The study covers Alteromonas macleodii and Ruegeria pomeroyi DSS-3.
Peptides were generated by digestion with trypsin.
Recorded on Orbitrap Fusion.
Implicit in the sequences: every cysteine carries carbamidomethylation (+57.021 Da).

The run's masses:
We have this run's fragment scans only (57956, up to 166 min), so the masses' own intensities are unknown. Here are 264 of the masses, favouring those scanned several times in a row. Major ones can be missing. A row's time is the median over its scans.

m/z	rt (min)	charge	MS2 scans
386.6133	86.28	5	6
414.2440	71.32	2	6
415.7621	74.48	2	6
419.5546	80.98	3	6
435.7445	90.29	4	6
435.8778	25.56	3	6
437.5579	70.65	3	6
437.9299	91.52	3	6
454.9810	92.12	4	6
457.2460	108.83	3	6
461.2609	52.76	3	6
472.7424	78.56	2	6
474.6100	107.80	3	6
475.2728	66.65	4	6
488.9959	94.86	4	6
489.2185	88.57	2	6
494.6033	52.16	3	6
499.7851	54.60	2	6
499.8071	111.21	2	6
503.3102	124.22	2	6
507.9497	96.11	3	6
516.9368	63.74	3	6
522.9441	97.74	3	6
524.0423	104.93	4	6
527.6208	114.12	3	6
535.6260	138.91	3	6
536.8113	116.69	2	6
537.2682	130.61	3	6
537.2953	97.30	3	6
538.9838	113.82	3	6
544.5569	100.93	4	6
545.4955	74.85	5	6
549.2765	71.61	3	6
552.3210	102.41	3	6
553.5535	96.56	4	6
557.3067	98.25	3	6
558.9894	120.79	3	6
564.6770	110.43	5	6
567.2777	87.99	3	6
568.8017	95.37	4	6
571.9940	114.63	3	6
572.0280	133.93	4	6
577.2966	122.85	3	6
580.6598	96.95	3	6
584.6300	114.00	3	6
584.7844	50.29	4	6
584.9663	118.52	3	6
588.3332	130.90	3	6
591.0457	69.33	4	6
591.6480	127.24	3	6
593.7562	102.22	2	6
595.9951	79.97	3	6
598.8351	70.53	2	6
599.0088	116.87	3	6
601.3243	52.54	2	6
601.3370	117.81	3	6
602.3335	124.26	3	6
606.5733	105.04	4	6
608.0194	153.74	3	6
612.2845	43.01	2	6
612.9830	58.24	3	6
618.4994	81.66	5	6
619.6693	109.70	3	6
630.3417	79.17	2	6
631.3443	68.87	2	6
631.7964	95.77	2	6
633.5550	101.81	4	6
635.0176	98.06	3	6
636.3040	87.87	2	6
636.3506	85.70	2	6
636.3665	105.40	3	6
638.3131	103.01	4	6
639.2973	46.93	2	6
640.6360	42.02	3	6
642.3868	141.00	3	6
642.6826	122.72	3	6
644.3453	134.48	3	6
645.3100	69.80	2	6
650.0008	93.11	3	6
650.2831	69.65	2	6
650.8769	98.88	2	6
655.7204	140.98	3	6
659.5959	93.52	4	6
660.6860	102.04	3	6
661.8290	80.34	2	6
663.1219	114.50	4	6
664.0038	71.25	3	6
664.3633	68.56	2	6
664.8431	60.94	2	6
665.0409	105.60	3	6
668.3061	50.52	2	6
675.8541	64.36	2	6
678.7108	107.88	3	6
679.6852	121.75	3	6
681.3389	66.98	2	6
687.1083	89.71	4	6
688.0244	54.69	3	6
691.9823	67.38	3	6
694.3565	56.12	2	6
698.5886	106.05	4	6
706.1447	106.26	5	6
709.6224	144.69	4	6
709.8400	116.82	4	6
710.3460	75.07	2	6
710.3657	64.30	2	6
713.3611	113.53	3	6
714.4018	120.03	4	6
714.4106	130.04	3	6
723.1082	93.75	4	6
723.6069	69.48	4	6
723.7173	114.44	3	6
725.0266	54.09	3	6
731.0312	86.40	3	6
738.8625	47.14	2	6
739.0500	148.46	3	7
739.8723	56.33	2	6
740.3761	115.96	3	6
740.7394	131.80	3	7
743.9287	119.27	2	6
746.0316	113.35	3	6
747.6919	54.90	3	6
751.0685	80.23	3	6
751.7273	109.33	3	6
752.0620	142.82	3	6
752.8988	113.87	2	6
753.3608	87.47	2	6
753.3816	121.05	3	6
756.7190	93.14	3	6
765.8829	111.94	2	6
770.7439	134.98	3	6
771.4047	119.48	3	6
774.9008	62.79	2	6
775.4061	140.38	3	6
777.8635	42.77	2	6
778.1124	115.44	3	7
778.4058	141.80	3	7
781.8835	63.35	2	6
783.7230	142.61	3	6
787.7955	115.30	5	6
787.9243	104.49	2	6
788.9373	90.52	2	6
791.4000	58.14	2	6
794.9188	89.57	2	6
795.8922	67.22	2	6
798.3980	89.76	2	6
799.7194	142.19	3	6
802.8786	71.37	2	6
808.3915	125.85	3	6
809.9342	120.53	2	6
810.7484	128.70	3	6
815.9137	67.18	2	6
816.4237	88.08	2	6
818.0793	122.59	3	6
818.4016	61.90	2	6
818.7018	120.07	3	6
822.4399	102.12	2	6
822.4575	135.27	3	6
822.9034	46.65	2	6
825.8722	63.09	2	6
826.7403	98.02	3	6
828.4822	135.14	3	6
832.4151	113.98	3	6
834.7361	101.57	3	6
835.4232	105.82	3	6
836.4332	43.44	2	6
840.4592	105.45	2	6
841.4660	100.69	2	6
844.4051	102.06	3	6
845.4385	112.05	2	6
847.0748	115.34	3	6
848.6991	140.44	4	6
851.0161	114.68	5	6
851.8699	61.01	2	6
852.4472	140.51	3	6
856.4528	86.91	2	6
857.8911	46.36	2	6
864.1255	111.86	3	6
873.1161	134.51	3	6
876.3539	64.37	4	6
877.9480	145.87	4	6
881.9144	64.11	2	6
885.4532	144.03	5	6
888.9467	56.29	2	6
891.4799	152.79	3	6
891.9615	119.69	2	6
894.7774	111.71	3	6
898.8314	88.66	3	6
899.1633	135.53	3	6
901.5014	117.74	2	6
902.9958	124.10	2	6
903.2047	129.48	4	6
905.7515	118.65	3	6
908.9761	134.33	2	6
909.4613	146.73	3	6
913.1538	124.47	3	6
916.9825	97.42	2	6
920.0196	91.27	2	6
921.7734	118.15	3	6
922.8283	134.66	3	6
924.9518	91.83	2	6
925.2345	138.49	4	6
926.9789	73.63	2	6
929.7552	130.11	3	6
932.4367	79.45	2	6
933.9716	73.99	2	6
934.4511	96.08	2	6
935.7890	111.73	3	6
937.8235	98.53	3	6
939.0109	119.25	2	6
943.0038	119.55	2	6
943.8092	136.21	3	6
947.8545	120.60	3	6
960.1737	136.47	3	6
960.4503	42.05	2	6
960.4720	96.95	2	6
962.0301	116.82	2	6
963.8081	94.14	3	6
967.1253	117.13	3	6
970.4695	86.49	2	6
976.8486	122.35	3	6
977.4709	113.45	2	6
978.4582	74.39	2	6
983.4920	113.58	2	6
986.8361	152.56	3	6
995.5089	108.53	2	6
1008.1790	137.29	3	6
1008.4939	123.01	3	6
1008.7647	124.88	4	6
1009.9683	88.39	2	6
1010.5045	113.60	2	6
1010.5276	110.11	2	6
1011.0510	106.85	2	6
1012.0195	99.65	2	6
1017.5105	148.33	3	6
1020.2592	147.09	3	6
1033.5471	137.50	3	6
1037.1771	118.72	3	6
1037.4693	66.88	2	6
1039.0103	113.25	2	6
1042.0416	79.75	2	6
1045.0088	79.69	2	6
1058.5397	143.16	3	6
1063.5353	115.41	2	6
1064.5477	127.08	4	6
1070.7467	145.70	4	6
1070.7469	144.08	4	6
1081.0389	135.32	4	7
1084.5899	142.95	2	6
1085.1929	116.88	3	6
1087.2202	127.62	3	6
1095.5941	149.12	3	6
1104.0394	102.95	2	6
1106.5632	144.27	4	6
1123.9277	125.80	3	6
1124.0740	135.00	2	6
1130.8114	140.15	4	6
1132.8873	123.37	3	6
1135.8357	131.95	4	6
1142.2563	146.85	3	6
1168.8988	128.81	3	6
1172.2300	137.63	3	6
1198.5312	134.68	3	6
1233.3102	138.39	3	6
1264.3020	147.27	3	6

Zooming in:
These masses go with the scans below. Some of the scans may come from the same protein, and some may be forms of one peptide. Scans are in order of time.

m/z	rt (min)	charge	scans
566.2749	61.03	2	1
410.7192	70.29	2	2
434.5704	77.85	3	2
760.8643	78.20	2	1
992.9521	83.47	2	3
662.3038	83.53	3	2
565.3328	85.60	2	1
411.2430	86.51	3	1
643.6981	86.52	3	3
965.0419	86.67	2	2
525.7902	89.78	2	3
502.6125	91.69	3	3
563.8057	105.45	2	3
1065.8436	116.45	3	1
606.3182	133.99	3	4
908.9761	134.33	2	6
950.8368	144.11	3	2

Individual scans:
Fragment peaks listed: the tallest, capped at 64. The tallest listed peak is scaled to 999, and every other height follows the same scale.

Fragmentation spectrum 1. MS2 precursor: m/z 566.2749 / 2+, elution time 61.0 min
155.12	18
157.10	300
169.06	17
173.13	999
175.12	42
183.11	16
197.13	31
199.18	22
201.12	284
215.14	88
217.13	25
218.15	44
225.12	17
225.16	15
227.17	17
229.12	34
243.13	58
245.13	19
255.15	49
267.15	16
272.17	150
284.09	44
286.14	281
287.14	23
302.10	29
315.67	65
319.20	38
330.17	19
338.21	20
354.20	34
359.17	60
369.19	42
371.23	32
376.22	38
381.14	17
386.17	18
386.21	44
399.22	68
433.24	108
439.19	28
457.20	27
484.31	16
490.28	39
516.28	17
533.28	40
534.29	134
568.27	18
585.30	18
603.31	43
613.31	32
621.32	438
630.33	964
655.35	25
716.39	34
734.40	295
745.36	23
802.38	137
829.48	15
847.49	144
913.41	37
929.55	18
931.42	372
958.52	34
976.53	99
Marked peaks: 173.13 [a2], 175.12 [y1], 183.11 [b2-18], 201.12 [b2], 217.13 [int PF-28], 229.12 [int VE], 245.13 [int PF], 255.15 [y2-17], 272.17 [y2], 284.09 [int EGD-18], 302.10 [int EGD], 315.67 [y5^2+], 330.17 [b3], 359.17 [int PFN], 369.19 [y3-17], 386.21 [y3], 533.28 [y4], 613.31 [y5-17], 630.33 [y5], 745.36 [y6], 802.38 [y7], 913.41 [y8-18], 931.42 [y8]
Sequences that fit:
1) TVEGDPFNPR	high
Further peaks fit a co-eluting peptide: GVELLSTGGTAK/2 at m/z 566.81, with 157.10 [b2], 218.15 [y2], 286.14 [b3], 319.20 [y3], 376.22 [y4], 399.22 [b4], 433.24 [y5], 534.29 [y6], 621.32 [y7], 734.40 [y8], 847.49 [y9], 976.53 [y10]

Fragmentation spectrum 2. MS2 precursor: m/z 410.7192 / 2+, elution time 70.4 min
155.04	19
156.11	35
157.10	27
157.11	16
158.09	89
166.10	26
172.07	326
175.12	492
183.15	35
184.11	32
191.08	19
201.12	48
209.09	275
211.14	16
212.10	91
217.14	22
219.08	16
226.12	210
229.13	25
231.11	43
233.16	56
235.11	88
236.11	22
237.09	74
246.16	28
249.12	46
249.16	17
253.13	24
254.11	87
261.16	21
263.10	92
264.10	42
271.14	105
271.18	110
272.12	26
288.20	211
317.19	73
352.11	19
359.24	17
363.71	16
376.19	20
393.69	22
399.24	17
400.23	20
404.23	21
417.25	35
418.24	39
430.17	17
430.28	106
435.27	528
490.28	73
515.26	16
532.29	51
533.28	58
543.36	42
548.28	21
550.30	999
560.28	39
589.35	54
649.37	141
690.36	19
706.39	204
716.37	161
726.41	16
Marked peaks: 155.04 [b2-17], 157.10 [int GV], 157.11 [y1-18], 158.09 [y1-17], 172.07 [b2], 175.12 [y1], 233.16 [int FL-28], 235.11 [int DF-28], 253.13 [b3-18], 254.11 [b3-17], 261.16 [int FL], 263.10 [int DF], 271.14 [b3], 271.18 [y2-17], 288.20 [y2], 376.19 [int DFL], 418.24 [y3-17], 435.27 [y3], 532.29 [y4-18], 533.28 [y4-17], 550.30 [y4], 649.37 [y5], 706.39 [y6]
Sequences that fit:
1) NGVDFLR	high

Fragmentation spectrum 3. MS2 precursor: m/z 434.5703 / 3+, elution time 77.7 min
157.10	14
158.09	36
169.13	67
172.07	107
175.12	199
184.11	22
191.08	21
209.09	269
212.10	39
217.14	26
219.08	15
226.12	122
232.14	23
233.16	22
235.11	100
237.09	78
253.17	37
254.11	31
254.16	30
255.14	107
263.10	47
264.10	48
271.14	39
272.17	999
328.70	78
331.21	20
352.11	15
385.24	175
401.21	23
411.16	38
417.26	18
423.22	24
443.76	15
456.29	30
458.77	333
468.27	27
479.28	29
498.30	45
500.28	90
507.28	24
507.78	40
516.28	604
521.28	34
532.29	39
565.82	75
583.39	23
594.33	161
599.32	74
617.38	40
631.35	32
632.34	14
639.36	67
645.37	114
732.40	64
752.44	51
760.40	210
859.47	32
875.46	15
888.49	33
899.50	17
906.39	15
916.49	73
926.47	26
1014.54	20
Relative to scan 2, the neutral mass is about 481.27 Da heavier. Shared peaks include that scan's b2, b3 and y1.
Marked peaks: 157.10 [int GV], 158.09 [y1-17], 172.07 [b2], 175.12 [y1], 235.11 [int DF-28], 254.11 [b3-17], 254.16 [y2-18], 255.14 [y2-17], 263.10 [int DF], 271.14 [b3], 272.17 [y2], 328.70 [y5^2+], 385.24 [y6^2+], 401.21 [y3], 417.26 [int FLR], 458.77 [y7^2+], 498.30 [int LRVE], 500.28 [y4], 507.28 [y8-18^2+], 507.78 [y8-17^2+], 516.28 [y8^2+], 532.29 [int DFLR], 565.82 [y9^2+], 594.33 [y10^2+], 639.36 [y5-17], 752.44 [y6-17], 899.50 [y7-17], 1014.54 [y8-17]
Sequences that fit:
1) NGVDFLRVEPR	high

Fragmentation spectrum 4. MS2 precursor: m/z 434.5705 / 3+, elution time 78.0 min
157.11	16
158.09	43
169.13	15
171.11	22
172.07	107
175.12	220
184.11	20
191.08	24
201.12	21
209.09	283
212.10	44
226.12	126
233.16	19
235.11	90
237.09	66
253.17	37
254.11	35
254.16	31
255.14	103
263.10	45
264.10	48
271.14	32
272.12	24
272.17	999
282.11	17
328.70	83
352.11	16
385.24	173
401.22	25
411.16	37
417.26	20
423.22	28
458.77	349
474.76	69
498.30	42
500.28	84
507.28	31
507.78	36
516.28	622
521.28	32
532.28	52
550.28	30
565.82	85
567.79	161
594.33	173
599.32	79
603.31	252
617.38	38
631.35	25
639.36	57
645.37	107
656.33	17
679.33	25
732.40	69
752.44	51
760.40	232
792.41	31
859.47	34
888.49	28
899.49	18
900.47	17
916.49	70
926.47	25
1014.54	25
Same precursor as scan 3 and at about the same time. Recurring here: that scan's y3, y4, y5^2+, y6^2+, y7^2+, y8^2+, y9^2+ and y10^2+.
Marked peaks: 157.11 [y1-18], 158.09 [y1-17], 172.07 [b2], 175.12 [y1], 235.11 [int DF-28], 254.11 [b3-17], 254.16 [y2-18], 255.14 [y2-17], 263.10 [int DF], 271.14 [b3], 272.12 [int GVD], 272.17 [y2], 328.70 [y5^2+], 385.24 [y6^2+], 401.22 [y3], 417.26 [int FLR], 458.77 [y7^2+], 498.30 [int LRVE], 500.28 [y4], 507.28 [y8-18^2+], 507.78 [y8-17^2+], 516.28 [y8^2+], 532.28 [int DFLR], 565.82 [y9^2+], 594.33 [y10^2+], 639.36 [y5-17], 752.44 [y6-17], 1014.54 [y8-17]
Sequences that fit:
1) NGVDFLRVEPR	high

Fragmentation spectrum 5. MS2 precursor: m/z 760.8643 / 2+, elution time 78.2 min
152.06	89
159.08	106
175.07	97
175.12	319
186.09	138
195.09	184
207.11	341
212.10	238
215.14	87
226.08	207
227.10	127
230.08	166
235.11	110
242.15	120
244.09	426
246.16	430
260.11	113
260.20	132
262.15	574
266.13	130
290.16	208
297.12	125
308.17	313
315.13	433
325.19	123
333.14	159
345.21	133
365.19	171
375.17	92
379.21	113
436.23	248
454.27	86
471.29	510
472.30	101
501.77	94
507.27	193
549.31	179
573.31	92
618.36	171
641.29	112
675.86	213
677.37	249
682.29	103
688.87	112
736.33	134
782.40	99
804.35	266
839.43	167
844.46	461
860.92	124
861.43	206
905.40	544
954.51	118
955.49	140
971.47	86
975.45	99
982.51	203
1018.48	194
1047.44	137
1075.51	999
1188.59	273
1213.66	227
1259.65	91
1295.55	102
Marked peaks: 175.07 [b2], 175.12 [y1], 242.15 [int ALG], 244.09 [b3-18], 262.15 [y2], 315.13 [b4-18], 333.14 [b4], 641.29 [y5], 804.35 [y6], 905.40 [y7], 1018.48 [y8], 1075.51 [y9], 1188.59 [y10]
Sequences that fit:
1) SSSALGLTYTYDSR	high
Further peaks fit a co-eluting peptide: AVHGALQPEFPNLK/2 at m/z 760.91, with 260.20 [y2], 308.17 [b3], 365.19 [b4], 436.23 [b5], 471.29 [y4], 549.31 [b6], 618.36 [y5], 677.37 [b7], 844.46 [y7], 1213.66 [y11]

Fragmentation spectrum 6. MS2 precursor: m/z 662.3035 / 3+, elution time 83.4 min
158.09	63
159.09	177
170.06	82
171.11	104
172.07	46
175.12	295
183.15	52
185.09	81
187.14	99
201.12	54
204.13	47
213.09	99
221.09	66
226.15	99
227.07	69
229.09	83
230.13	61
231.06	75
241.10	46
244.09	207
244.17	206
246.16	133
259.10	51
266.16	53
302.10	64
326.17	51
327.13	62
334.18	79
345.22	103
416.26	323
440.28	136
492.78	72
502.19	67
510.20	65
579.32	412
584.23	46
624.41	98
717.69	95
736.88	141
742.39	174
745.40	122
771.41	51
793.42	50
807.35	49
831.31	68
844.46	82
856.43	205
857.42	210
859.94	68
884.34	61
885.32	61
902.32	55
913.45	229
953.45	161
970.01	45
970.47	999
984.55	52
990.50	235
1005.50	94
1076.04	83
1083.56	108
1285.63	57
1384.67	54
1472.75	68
Marked peaks: 158.09 [y1-17], 171.11 [int IG], 172.07 [int NG], 175.12 [y1], 227.07 [b2-17], 229.09 [int GGN], 231.06 [int DD], 244.09 [b2], 246.16 [y2], 259.10 [int SNG], 302.10 [int DDA], 327.13 [int YY], 334.18 [int YAV], 345.22 [y3], 416.26 [y4], 502.19 [b5], 579.32 [y5], 584.23 [b6-17], 742.39 [y6], 831.31 [b8], 856.43 [y7], 884.34 [b9-18], 885.32 [b9-17], 913.45 [y8], 953.45 [y9-17], 970.47 [y9], 1083.56 [y10]
Sequences that fit:
1) DQSNGVDDAIGGNYYAVAR	high

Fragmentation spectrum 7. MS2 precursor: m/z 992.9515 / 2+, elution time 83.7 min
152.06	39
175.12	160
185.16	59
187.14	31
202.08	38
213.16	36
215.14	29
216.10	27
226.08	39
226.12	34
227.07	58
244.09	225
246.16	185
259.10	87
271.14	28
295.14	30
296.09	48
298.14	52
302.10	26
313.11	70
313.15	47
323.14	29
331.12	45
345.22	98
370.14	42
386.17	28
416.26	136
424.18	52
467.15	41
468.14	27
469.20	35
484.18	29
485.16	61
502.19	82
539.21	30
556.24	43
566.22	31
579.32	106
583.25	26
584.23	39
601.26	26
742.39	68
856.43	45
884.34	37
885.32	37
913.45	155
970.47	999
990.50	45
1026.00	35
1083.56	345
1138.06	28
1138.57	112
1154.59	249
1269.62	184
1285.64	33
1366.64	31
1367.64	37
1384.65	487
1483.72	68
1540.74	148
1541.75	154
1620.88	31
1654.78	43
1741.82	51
Same neutral mass as scan 6, in a different charge state and at about the same time. The peaks in common include that scan's y3, y4, y5, y6, y7, y8, y9 and y10.
Marked peaks: 175.12 [y1], 202.08 [int SN], 216.10 [a2], 226.08 [b2-18], 227.07 [b2-17], 244.09 [b2], 246.16 [y2], 259.10 [int SNG], 271.14 [int NGV], 302.10 [int DDA], 313.11 [b3-18], 331.12 [b3], 345.22 [y3], 386.17 [int NGVD], 416.26 [y4], 484.18 [b5-18], 485.16 [b5-17], 502.19 [b5], 579.32 [y5], 583.25 [b6-18], 584.23 [b6-17], 601.26 [b6], 742.39 [y6], 856.43 [y7], 884.34 [b9-18], 885.32 [b9-17], 913.45 [y8], 970.47 [y9], 1083.56 [y10], 1154.59 [y11], 1269.62 [y12], 1366.64 [y13-18], 1367.64 [y13-18 13C], 1384.65 [y13], 1483.72 [y14], 1540.74 [y15], 1541.75 [y15 13C], 1654.78 [y16], 1741.82 [y17]
Sequences that fit:
1) DQSNGVDDAIGGNYYAVAR	high

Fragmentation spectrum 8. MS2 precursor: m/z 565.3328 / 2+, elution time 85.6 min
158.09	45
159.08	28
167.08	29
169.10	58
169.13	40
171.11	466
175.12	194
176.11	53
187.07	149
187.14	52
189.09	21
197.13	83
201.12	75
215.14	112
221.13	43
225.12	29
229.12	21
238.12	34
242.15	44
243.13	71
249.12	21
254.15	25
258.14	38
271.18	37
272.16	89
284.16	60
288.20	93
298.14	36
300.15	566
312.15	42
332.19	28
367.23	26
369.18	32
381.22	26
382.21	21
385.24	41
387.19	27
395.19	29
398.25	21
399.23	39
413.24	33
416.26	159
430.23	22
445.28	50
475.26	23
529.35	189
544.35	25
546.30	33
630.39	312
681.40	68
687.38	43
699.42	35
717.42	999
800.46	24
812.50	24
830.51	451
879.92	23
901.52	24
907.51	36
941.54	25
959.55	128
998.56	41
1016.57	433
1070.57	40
Marked peaks: 158.09 [y1-17], 159.08 [int GE-28], 171.11 [b2], 175.12 [y1], 187.07 [int GE], 187.14 [int TL-28], 189.09 [int ST], 197.13 [int TL-18], 201.12 [int LS], 215.14 [int TL], 225.12 [int EL-18], 242.15 [int LQ], 243.13 [int EL], 271.18 [y2-17], 272.16 [a3], 288.20 [y2], 300.15 [b3], 387.19 [int GELS], 399.23 [y3-17], 416.26 [y3], 430.23 [int STLQ], 529.35 [y4], 630.39 [y5], 699.42 [y6-18], 717.42 [y6], 812.50 [y7-18], 830.51 [y7], 941.54 [y8-18], 959.55 [y8], 998.56 [y9-18], 1016.57 [y9]
Sequences that fit:
1) LGELSTLQLR	high

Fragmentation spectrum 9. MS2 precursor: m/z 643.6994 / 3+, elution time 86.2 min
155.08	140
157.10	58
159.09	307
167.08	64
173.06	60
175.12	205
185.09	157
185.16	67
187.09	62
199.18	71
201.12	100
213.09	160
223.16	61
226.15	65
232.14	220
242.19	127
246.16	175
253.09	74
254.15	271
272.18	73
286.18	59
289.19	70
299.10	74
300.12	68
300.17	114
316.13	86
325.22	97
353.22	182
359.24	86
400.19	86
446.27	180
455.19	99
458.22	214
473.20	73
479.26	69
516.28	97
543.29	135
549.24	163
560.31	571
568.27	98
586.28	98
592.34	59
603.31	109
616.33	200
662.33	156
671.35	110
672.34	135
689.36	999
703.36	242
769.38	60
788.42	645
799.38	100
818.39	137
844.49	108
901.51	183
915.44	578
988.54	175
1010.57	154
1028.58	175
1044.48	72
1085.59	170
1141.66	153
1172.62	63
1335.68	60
Marked peaks: 155.08 [int PG], 157.10 [int GV], 167.08 [int SP-18], 175.12 [y1], 185.09 [int SP], 201.12 [int SL], 226.15 [int KP], 242.19 [b2], 246.16 [y2], 254.15 [int PGV], 289.19 [b6-17^2+], 353.22 [int PGVV], 359.24 [y3], 446.27 [y4], 516.28 [int PGVVY], 543.29 [y10^2+], 560.31 [y5], 603.31 [int PGVVYS], 671.35 [y6-18], 672.34 [y6-17], 689.36 [y6], 788.42 [y7], 844.49 [b8], 901.51 [y8], 988.54 [y9], 1010.57 [b10-18], 1028.58 [b10], 1085.59 [y10], 1141.66 [b11], 1172.62 [y11], 1335.68 [y12]
Sequences that fit:
1) IKPGVVYSPSLVENSIAR	high
Further peaks fit a co-eluting peptide: GDQTAIIWEPDSPTEAAK/3 at m/z 643.65, with 173.06 [b2], 473.20 [b5], 586.28 [b6], 616.33 [y6], 703.36 [y7], 818.39 [y8], 915.44 [y9], 1044.48 [y10]

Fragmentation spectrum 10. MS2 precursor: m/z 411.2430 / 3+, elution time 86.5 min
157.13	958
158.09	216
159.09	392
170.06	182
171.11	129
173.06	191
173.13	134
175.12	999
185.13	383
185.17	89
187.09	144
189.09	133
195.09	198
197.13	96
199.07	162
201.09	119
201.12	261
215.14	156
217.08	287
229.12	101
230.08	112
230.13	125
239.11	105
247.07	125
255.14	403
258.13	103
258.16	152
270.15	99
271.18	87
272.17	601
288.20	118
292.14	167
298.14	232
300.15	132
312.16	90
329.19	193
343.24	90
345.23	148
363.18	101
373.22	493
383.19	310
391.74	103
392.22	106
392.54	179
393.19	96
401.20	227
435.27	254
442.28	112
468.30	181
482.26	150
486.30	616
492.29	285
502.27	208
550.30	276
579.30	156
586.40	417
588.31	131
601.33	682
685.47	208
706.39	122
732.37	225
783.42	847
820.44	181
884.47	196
Relative to scan 2, the neutral mass is about 411.28 Da heavier. Recurring here: that scan's y1, y2, y3, y4 and y6.
Marked peaks: 158.09 [y1-17], 171.11 [b2], 175.12 [y1], 271.18 [y2-17], 288.20 [y2], 435.27 [y3], 550.30 [y4], 706.39 [y6], 820.44 [y7]
Sequences that fit:
1) LGLKNGVDFLR	high
Further peaks fit a co-eluting peptide: AIDTVMDLTPR/3 at m/z 411.22, with 185.13 [b2], 272.17 [y2], 300.15 [b3], 373.22 [y3], 401.20 [b4], 486.30 [y4], 601.33 [y5], 732.37 [y6]

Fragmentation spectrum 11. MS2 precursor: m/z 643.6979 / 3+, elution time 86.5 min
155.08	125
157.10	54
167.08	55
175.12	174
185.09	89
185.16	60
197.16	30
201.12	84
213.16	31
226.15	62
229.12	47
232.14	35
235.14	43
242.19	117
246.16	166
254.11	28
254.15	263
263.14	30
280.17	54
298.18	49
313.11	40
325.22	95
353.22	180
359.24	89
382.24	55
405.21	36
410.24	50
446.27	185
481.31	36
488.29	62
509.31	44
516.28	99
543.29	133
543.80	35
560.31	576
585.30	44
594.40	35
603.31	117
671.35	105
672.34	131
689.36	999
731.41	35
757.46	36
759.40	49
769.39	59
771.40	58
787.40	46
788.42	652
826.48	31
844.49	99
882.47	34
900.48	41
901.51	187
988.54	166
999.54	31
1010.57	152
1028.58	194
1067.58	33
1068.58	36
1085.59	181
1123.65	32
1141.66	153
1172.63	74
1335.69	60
Same precursor as scan 9 and at about the same time. Recurring here: that scan's y5, y6, y7, y8, y9, y10, y11 and y12.
Marked peaks: 155.08 [int PG], 157.10 [int GV], 167.08 [int SP-18], 175.12 [y1], 185.09 [int SP], 185.16 [int LV-28], 201.12 [int SL], 213.16 [int LV], 226.15 [int KP], 229.12 [int VE], 235.14 [int VY-28], 242.19 [b2], 246.16 [y2], 254.15 [int PGV], 263.14 [int VY], 280.17 [int PSL-18], 298.18 [int PSL], 353.22 [int PGVV], 359.24 [y3], 382.24 [int KPGV], 446.27 [y4], 516.28 [int PGVVY], 560.31 [y5], 594.40 [b6], 603.31 [int PGVVYS], 671.35 [y6-18], 672.34 [y6-17], 689.36 [y6], 757.46 [b7], 771.40 [y7-17], 788.42 [y7], 826.48 [b8-18], 844.49 [b8], 901.51 [y8], 988.54 [y9], 1010.57 [b10-18], 1028.58 [b10], 1067.58 [y10-18], 1068.58 [y10-18 13C], 1085.59 [y10], 1123.65 [b11-18], 1141.66 [b11], 1172.63 [y11], 1335.69 [y12]
Sequences that fit:
1) IKPGVVYSPSLVENSIAR	high

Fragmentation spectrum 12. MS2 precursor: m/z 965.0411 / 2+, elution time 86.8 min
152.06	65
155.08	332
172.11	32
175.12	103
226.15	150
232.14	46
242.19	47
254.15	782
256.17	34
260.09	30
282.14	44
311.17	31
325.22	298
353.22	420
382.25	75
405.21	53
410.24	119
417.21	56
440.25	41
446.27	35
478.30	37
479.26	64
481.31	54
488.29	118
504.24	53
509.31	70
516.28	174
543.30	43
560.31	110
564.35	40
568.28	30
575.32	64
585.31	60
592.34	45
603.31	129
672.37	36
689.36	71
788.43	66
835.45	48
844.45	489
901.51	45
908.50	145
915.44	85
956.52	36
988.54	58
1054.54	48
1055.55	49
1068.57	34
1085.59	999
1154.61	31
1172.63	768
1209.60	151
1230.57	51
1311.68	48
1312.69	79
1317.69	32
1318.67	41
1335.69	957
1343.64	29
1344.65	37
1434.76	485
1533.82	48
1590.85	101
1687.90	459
Same neutral mass as scan 11, in a different charge state and at about the same time. Recurring here: scan 11's y5, y6, y7, y8, y9, y10, y11 and y12.
Marked peaks: 155.08 [int PG], 175.12 [y1], 226.15 [int KP], 242.19 [b2], 254.15 [int PGV], 256.17 [int GVV], 353.22 [int PGVV], 382.25 [int KPGV], 446.27 [y4], 478.30 [b5-17], 516.28 [int PGVVY], 543.30 [y10^2+], 560.31 [y5], 603.31 [int PGVVYS], 689.36 [y6], 788.43 [y7], 835.45 [y16-18^2+], 844.45 [y16^2+], 901.51 [y8], 908.50 [y17^2+], 956.52 [parent-17^2+], 988.54 [y9], 1068.57 [y10-17], 1085.59 [y10], 1154.61 [y11-18], 1172.63 [y11], 1317.69 [y12-18], 1318.67 [y12-17], 1335.69 [y12], 1434.76 [y13], 1533.82 [y14], 1590.85 [y15], 1687.90 [y16]
Sequences that fit:
1) IKPGVVYSPSLVENSIAR	high

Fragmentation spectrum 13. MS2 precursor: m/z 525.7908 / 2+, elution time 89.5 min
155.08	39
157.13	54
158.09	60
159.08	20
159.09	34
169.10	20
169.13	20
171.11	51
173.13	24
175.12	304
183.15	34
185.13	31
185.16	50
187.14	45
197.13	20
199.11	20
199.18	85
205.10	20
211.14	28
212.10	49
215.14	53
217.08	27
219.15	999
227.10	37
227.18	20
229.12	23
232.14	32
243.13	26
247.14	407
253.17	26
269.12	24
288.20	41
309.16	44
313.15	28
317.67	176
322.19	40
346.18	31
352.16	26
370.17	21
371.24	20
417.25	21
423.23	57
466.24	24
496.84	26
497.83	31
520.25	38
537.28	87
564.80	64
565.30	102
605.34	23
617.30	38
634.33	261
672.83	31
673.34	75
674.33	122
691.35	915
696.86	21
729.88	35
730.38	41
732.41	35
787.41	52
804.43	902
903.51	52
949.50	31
Marked peaks: 155.08 [int GP], 158.09 [y1-17], 171.11 [int IG], 175.12 [y1], 212.10 [int PN], 219.15 [a2], 247.14 [b2], 269.12 [int GPN], 309.16 [y5-17^2+], 313.15 [int PNT], 317.67 [y5^2+], 322.19 [y2], 346.18 [y6^2+], 370.17 [int GPNT], 417.25 [b4], 423.23 [y3], 520.25 [y4-17], 537.28 [y4], 617.30 [y5-17], 634.33 [y5], 673.34 [y6-18], 674.33 [y6-17], 691.35 [y6], 787.41 [y7-17], 804.43 [y7], 903.51 [y8]
Sequences that fit:
1) FVIGPNTFR	high

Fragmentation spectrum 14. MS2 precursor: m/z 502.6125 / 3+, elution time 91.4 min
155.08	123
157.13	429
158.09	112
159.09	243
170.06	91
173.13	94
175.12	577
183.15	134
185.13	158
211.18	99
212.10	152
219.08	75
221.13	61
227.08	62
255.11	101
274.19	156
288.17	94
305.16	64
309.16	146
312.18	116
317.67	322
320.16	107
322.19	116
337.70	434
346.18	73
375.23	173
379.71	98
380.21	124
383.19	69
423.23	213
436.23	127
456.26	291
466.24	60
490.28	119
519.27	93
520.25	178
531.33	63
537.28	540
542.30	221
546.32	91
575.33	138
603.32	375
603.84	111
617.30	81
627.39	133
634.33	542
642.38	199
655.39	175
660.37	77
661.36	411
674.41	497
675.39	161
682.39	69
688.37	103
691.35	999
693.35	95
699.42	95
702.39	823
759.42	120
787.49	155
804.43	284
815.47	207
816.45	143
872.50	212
Compared with scan 13, the neutral mass is about 455.25 Da heavier. The peaks in common include that scan's y2, y3, y4, y5, y5^2+, y6, y6^2+ and y7. Moved by the same mass: scan 13's b2 to 702.39 (b6 here), b4 to 872.50 (b8 here).
Marked peaks: 155.08 [int GP], 157.13 [a2], 158.09 [y1-17], 175.12 [y1], 185.13 [b2], 212.10 [int PN], 305.16 [y2-17], 309.16 [y5-17^2+], 317.67 [y5^2+], 322.19 [y2], 346.18 [y6^2+], 423.23 [y3], 456.26 [b4], 519.27 [y4-18], 520.25 [y4-17], 537.28 [y4], 542.30 [b10^2+], 575.33 [a5], 603.32 [b5], 603.84 [y10^2+], 617.30 [y5-17], 634.33 [y5], 661.36 [y11^2+], 691.35 [y6], 702.39 [b6], 804.43 [y7], 815.47 [b7], 872.50 [b8]
Sequences that fit:
1) AIDRFVIGPNTFR	high

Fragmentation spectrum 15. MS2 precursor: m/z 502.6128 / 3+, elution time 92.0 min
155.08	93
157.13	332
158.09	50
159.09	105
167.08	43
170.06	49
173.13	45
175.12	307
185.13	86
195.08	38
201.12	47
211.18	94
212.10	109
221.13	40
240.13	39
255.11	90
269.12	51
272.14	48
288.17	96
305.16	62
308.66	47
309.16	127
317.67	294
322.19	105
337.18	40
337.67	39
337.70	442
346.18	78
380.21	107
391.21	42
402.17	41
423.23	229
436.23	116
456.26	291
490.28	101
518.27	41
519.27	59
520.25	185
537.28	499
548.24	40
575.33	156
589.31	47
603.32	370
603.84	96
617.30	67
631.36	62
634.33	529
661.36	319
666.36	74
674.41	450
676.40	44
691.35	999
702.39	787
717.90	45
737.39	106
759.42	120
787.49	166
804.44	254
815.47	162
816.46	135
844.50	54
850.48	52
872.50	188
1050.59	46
The same precursor as scan 14. The peaks in common include scan 14's y4, y5, y5^2+, y6, y6^2+, y7, y10^2+ and y11^2+.
Marked peaks: 155.08 [int GP], 157.13 [a2], 158.09 [y1-17], 175.12 [y1], 185.13 [b2], 212.10 [int PN], 269.12 [int GPN], 272.14 [int DR], 305.16 [y2-17], 308.66 [y5-18^2+], 309.16 [y5-17^2+], 317.67 [y5^2+], 322.19 [y2], 337.18 [y6-18^2+], 337.67 [y6-17^2+], 346.18 [y6^2+], 423.23 [y3], 456.26 [b4], 518.27 [int DRFV], 519.27 [y4-18], 520.25 [y4-17], 537.28 [y4], 575.33 [a5], 603.32 [b5], 603.84 [y10^2+], 617.30 [y5-17], 634.33 [y5], 661.36 [y11^2+], 666.36 [b12^2+], 691.35 [y6], 702.39 [b6], 717.90 [y12^2+], 804.44 [y7], 815.47 [b7], 844.50 [a8], 872.50 [b8]
Sequences that fit:
1) AIDRFVIGPNTFR	high

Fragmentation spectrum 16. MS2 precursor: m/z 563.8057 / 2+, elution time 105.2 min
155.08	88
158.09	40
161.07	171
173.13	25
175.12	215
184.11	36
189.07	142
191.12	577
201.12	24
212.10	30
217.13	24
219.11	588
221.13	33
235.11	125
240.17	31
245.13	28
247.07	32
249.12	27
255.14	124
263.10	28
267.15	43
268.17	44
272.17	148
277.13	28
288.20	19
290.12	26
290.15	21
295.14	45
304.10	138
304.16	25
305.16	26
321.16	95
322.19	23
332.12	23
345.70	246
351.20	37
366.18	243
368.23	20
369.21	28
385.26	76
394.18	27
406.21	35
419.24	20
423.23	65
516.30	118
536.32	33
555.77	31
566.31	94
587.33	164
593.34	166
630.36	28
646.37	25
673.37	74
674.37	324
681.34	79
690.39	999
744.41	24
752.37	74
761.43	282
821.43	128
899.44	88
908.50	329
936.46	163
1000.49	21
Marked peaks: 155.08 [int PG], 158.09 [y1-17], 175.12 [y1], 191.12 [a2], 219.11 [b2], 221.13 [int TF-28], 249.12 [int TF], 267.15 [int FF-28], 268.17 [int PGI], 295.14 [int FF], 305.16 [y2-17], 345.70 [y6^2+], 366.18 [b3], 369.21 [int PGIT], 406.21 [y3-17], 423.23 [y3], 536.32 [y4], 593.34 [y5], 673.37 [y6-17], 690.39 [y6], 744.41 [y7-17], 761.43 [y7], 908.50 [y8]
Sequences that fit:
1) AFFAPGITFR	low
2) AFFAPGLTFR	low
The sequence fits with Ile and with Leu.
Further peaks fit a co-eluting peptide: GMDFSAMLPR/2 at m/z 562.77, with 189.07 [b2], 272.17 [y2], 304.10 [b3], 385.26 [y3], 516.30 [y4], 587.33 [y5], 674.37 [y6], 821.43 [y7], 936.46 [y8]

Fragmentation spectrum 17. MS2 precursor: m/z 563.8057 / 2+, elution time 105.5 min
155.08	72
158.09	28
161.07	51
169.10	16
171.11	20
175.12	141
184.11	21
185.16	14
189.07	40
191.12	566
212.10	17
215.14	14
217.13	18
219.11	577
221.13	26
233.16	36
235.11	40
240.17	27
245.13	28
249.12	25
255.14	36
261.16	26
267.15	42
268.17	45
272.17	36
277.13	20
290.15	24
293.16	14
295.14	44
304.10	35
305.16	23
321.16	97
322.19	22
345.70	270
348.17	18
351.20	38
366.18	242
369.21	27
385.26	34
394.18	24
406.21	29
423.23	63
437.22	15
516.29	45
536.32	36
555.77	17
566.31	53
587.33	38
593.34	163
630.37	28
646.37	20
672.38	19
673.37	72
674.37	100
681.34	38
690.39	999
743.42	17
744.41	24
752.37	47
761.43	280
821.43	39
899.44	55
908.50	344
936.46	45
Marked peaks: 155.08 [int PG], 158.09 [y1-17], 169.10 [int AP], 171.11 [int GI], 175.12 [y1], 191.12 [a2], 215.14 [int IT], 219.11 [b2], 221.13 [int TF-28], 249.12 [int TF], 267.15 [int FF-28], 268.17 [int PGI], 295.14 [int FF], 305.16 [y2-17], 345.70 [y6^2+], 348.17 [b3-18], 366.18 [b3], 369.21 [int PGIT], 406.21 [y3-17], 423.23 [y3], 437.22 [b4], 536.32 [y4], 593.34 [y5], 672.38 [y6-18], 673.37 [y6-17], 690.39 [y6], 743.42 [y7-18], 744.41 [y7-17], 761.43 [y7], 908.50 [y8]
Sequences that fit:
1) AFFAPGITFR	low
2) AFFAPGLTFR	low
The sequence fits with Ile and with Leu.
Further peaks fit a co-eluting peptide: GMDFSAMLPR/2 at m/z 562.77, with 189.07 [b2], 272.17 [y2], 304.10 [b3], 385.26 [y3], 516.29 [y4], 587.33 [y5], 674.37 [y6], 821.43 [y7], 936.46 [y8]

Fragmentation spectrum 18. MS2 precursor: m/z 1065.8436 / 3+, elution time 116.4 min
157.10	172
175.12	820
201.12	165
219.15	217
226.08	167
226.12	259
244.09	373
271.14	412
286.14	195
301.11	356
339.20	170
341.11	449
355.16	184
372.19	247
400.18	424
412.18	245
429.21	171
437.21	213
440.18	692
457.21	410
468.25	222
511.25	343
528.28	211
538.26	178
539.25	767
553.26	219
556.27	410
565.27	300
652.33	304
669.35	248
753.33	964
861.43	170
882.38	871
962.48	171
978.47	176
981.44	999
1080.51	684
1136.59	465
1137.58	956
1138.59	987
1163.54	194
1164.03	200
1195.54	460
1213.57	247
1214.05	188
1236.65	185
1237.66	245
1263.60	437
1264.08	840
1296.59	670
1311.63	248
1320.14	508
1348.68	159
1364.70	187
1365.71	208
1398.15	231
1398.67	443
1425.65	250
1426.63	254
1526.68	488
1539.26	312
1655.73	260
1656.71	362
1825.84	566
Marked peaks: no assignments
Sequences that fit: not identified
Several fragments fit a peptide of similar m/z: VGNEGVITVEENKGLETETDVVEGMQFDR/3 at m/z 1065.51, with 157.10 [b2], 175.12 [y1], 271.14 [b3], 400.18 [b4], 437.21 [y3], 457.21 [b5], 556.27 [b6], 565.27 [y4], 753.33 [y6], 882.38 [y7], 981.44 [y8], 1080.51 [y9], 1195.54 [y10], 1296.59 [y11], 1526.68 [y13], 1655.73 [y14], 1825.84 [y16]

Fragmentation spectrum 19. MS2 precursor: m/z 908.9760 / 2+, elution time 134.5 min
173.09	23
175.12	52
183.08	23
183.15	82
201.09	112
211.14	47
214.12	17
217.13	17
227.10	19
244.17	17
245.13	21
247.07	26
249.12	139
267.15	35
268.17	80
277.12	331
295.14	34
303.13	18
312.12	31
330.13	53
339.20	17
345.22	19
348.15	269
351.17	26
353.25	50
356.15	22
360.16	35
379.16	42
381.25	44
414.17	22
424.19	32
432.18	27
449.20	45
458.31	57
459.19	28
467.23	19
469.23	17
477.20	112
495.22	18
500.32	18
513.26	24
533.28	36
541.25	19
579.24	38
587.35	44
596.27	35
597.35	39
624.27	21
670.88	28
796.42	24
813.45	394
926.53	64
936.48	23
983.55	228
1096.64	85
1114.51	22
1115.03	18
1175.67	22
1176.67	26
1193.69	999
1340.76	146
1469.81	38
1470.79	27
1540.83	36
Marked peaks: 173.09 [int EA-28], 175.12 [y1], 183.08 [int EA-18], 183.15 [int PL-28], 201.09 [int EA], 211.14 [int PL], 217.13 [int FP-28], 227.10 [int PE], 245.13 [int FP], 249.12 [a2], 268.17 [int PLG], 277.12 [b2], 312.12 [int EAE-18], 330.13 [int EAE], 345.22 [y3], 348.15 [b3], 356.15 [int PEE], 381.25 [int PLGL], 449.20 [a4], 458.31 [y4], 459.19 [b4-18], 469.23 [int LPEE], 477.20 [b4], 587.35 [y5], 596.27 [a5], 597.35 [y11^2+], 624.27 [b5], 670.88 [y12^2+], 796.42 [y7-17], 813.45 [y7], 926.53 [y8], 983.55 [y9], 1096.64 [y10], 1175.67 [y11-18], 1176.67 [y11-18 13C], 1193.69 [y11], 1340.76 [y12], 1469.81 [y13], 1540.83 [y14]
Sequences that fit:
1) FEAEFPLGLPEELGLR	high

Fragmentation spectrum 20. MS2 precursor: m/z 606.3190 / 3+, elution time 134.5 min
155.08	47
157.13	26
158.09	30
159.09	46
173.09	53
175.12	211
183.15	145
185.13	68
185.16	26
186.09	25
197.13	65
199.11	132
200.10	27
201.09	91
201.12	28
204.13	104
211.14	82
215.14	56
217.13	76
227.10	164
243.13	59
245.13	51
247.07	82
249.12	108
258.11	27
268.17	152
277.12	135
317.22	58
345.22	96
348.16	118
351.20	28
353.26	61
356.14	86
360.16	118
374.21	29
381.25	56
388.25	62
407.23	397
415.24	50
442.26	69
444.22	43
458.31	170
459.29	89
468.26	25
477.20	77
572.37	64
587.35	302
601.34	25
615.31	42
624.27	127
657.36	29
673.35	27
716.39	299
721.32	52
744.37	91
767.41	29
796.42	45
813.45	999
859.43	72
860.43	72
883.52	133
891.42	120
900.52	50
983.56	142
The same neutral mass as scan 19, at another charge and at about the same time. Shared peaks include scan 19's b4, b5, y1, y3, y4, y5, y7 and y9.
Marked peaks: 158.09 [y1-17], 173.09 [int EA-28], 175.12 [y1], 183.15 [int PL-28], 199.11 [int PE-28], 201.09 [int EA], 211.14 [int PL], 215.14 [int EL-28], 217.13 [int FP-28], 227.10 [int PE], 243.13 [int EL], 245.13 [int FP], 249.12 [a2], 268.17 [int PLG], 277.12 [b2], 345.22 [y3], 348.16 [b3], 356.14 [int PEE], 381.25 [int PLGL], 407.23 [y7^2+], 415.24 [int FPLG], 458.31 [y4], 477.20 [b4], 587.35 [y5], 624.27 [b5], 716.39 [y6], 721.32 [b6], 796.42 [y7-17], 813.45 [y7], 891.42 [b8], 983.56 [y9]
Sequences that fit:
1) FEAEFPLGLPEELGLR	high

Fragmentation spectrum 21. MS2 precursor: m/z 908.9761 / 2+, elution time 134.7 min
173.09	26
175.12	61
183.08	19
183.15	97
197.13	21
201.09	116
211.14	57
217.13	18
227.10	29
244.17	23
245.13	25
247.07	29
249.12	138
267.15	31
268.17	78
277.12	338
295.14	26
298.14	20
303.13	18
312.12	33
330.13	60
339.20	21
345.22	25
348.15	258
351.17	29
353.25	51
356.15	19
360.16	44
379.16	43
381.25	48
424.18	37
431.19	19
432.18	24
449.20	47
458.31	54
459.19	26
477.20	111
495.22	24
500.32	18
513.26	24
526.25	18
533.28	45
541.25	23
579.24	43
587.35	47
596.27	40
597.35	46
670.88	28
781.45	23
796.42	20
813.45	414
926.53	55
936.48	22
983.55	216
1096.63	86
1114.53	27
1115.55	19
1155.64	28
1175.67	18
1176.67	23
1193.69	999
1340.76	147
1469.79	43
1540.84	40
The same precursor as scan 19 and at about the same time. The peaks in common include that scan's y9, y10, y11, y11^2+, y12, y12^2+, y13 and y14.
Marked peaks: 173.09 [int EA-28], 175.12 [y1], 183.08 [int EA-18], 183.15 [int PL-28], 201.09 [int EA], 211.14 [int PL], 217.13 [int FP-28], 227.10 [int PE], 245.13 [int FP], 249.12 [a2], 268.17 [int PLG], 277.12 [b2], 312.12 [int EAE-18], 330.13 [int EAE], 345.22 [y3], 348.15 [b3], 356.15 [int PEE], 381.25 [int PLGL], 449.20 [a4], 458.31 [y4], 459.19 [b4-18], 477.20 [b4], 526.25 [int PEELG], 587.35 [y5], 597.35 [y11^2+], 670.88 [y12^2+], 796.42 [y7-17], 813.45 [y7], 926.53 [y8], 983.55 [y9], 1096.63 [y10], 1175.67 [y11-18], 1176.67 [y11-17], 1193.69 [y11], 1340.76 [y12], 1469.79 [y13], 1540.84 [y14]
Sequences that fit:
1) FEAEFPLGLPEELGLR	high

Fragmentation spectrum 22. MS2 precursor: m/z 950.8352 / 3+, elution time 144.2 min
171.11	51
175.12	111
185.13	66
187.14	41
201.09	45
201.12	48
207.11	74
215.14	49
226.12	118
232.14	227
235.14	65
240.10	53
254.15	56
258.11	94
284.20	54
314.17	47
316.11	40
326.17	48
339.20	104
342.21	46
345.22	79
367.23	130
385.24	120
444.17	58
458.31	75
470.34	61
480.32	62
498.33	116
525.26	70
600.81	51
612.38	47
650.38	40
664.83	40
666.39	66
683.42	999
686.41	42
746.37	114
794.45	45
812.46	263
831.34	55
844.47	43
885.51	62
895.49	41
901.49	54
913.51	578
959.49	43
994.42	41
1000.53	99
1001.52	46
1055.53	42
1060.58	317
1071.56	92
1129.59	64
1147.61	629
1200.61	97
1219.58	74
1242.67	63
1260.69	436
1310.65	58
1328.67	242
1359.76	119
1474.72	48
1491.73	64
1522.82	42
Marked peaks: 171.11 [b2], 175.12 [y1], 187.14 [int LT-28], 201.09 [int AE], 201.12 [int LS], 215.14 [int LT], 226.12 [int PQ], 232.14 [y2], 240.10 [int EQ-18], 258.11 [int EQ], 284.20 [b3], 316.11 [int DAE], 339.20 [int PQL], 342.21 [y6^2+], 345.22 [y3], 367.23 [b4-18], 385.24 [b4], 444.17 [int QDAE], 458.31 [y4], 480.32 [b5-18], 498.33 [b5], 666.39 [y6-17], 683.42 [y6], 686.41 [b7], 794.45 [y7-18], 812.46 [y7], 895.49 [y8-18], 913.51 [y8], 1000.53 [b10], 1060.58 [y9], 1071.56 [b11], 1129.59 [y10-18], 1147.61 [y10], 1200.61 [b12], 1242.67 [y11-18], 1260.69 [y11], 1310.65 [b13-18], 1328.67 [b13], 1359.76 [y12], 1491.73 [b14], 1522.82 [y13]
Sequences that fit:
1) LGLTLSTAQDAEQYVLSFTEPQLLGR	high

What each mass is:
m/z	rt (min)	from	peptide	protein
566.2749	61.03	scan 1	TVEGDPFNPR	bamA
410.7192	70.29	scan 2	NGVDFLR	bamA
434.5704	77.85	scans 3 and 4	NGVDFLRVEPR	bamA
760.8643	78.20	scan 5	SSSALGLTYTYDSR	bamA
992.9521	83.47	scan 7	DQSNGVDDAIGGNYYAVAR	bamA
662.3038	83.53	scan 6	DQSNGVDDAIGGNYYAVAR	bamA
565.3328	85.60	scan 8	LGELSTLQLR	bamA
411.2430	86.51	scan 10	LGLKNGVDFLR	bamA
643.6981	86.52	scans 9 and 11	IKPGVVYSPSLVENSIAR	bamA
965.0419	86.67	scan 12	IKPGVVYSPSLVENSIAR	bamA
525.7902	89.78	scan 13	FVIGPNTFR	bamA
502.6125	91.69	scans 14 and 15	AIDRFVIGPNTFR	bamA
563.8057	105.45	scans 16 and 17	AFFAPGITFR (I or L uncertain)	bamA
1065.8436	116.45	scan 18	unlabelled	-
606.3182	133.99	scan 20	FEAEFPLGLPEELGLR	bamA
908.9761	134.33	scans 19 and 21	FEAEFPLGLPEELGLR	bamA
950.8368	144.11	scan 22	LGLTLSTAQDAEQYVLSFTEPQLLGR	bamA

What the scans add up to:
- Scans 1, 2, 3, 4, 5, 6, 7, 8, 9, 10, 11, 12, 13, 14, 15, 16, 17, 19, 20, 21 and 22: 13 peptides of Outer membrane protein assembly factor BamA (bamA, Q5LSU6). These scans cover residues 312-329, 333-347, 393-402, 477-502, 527-546, 577-590, 656-668 and 679-713 of its 787 residues.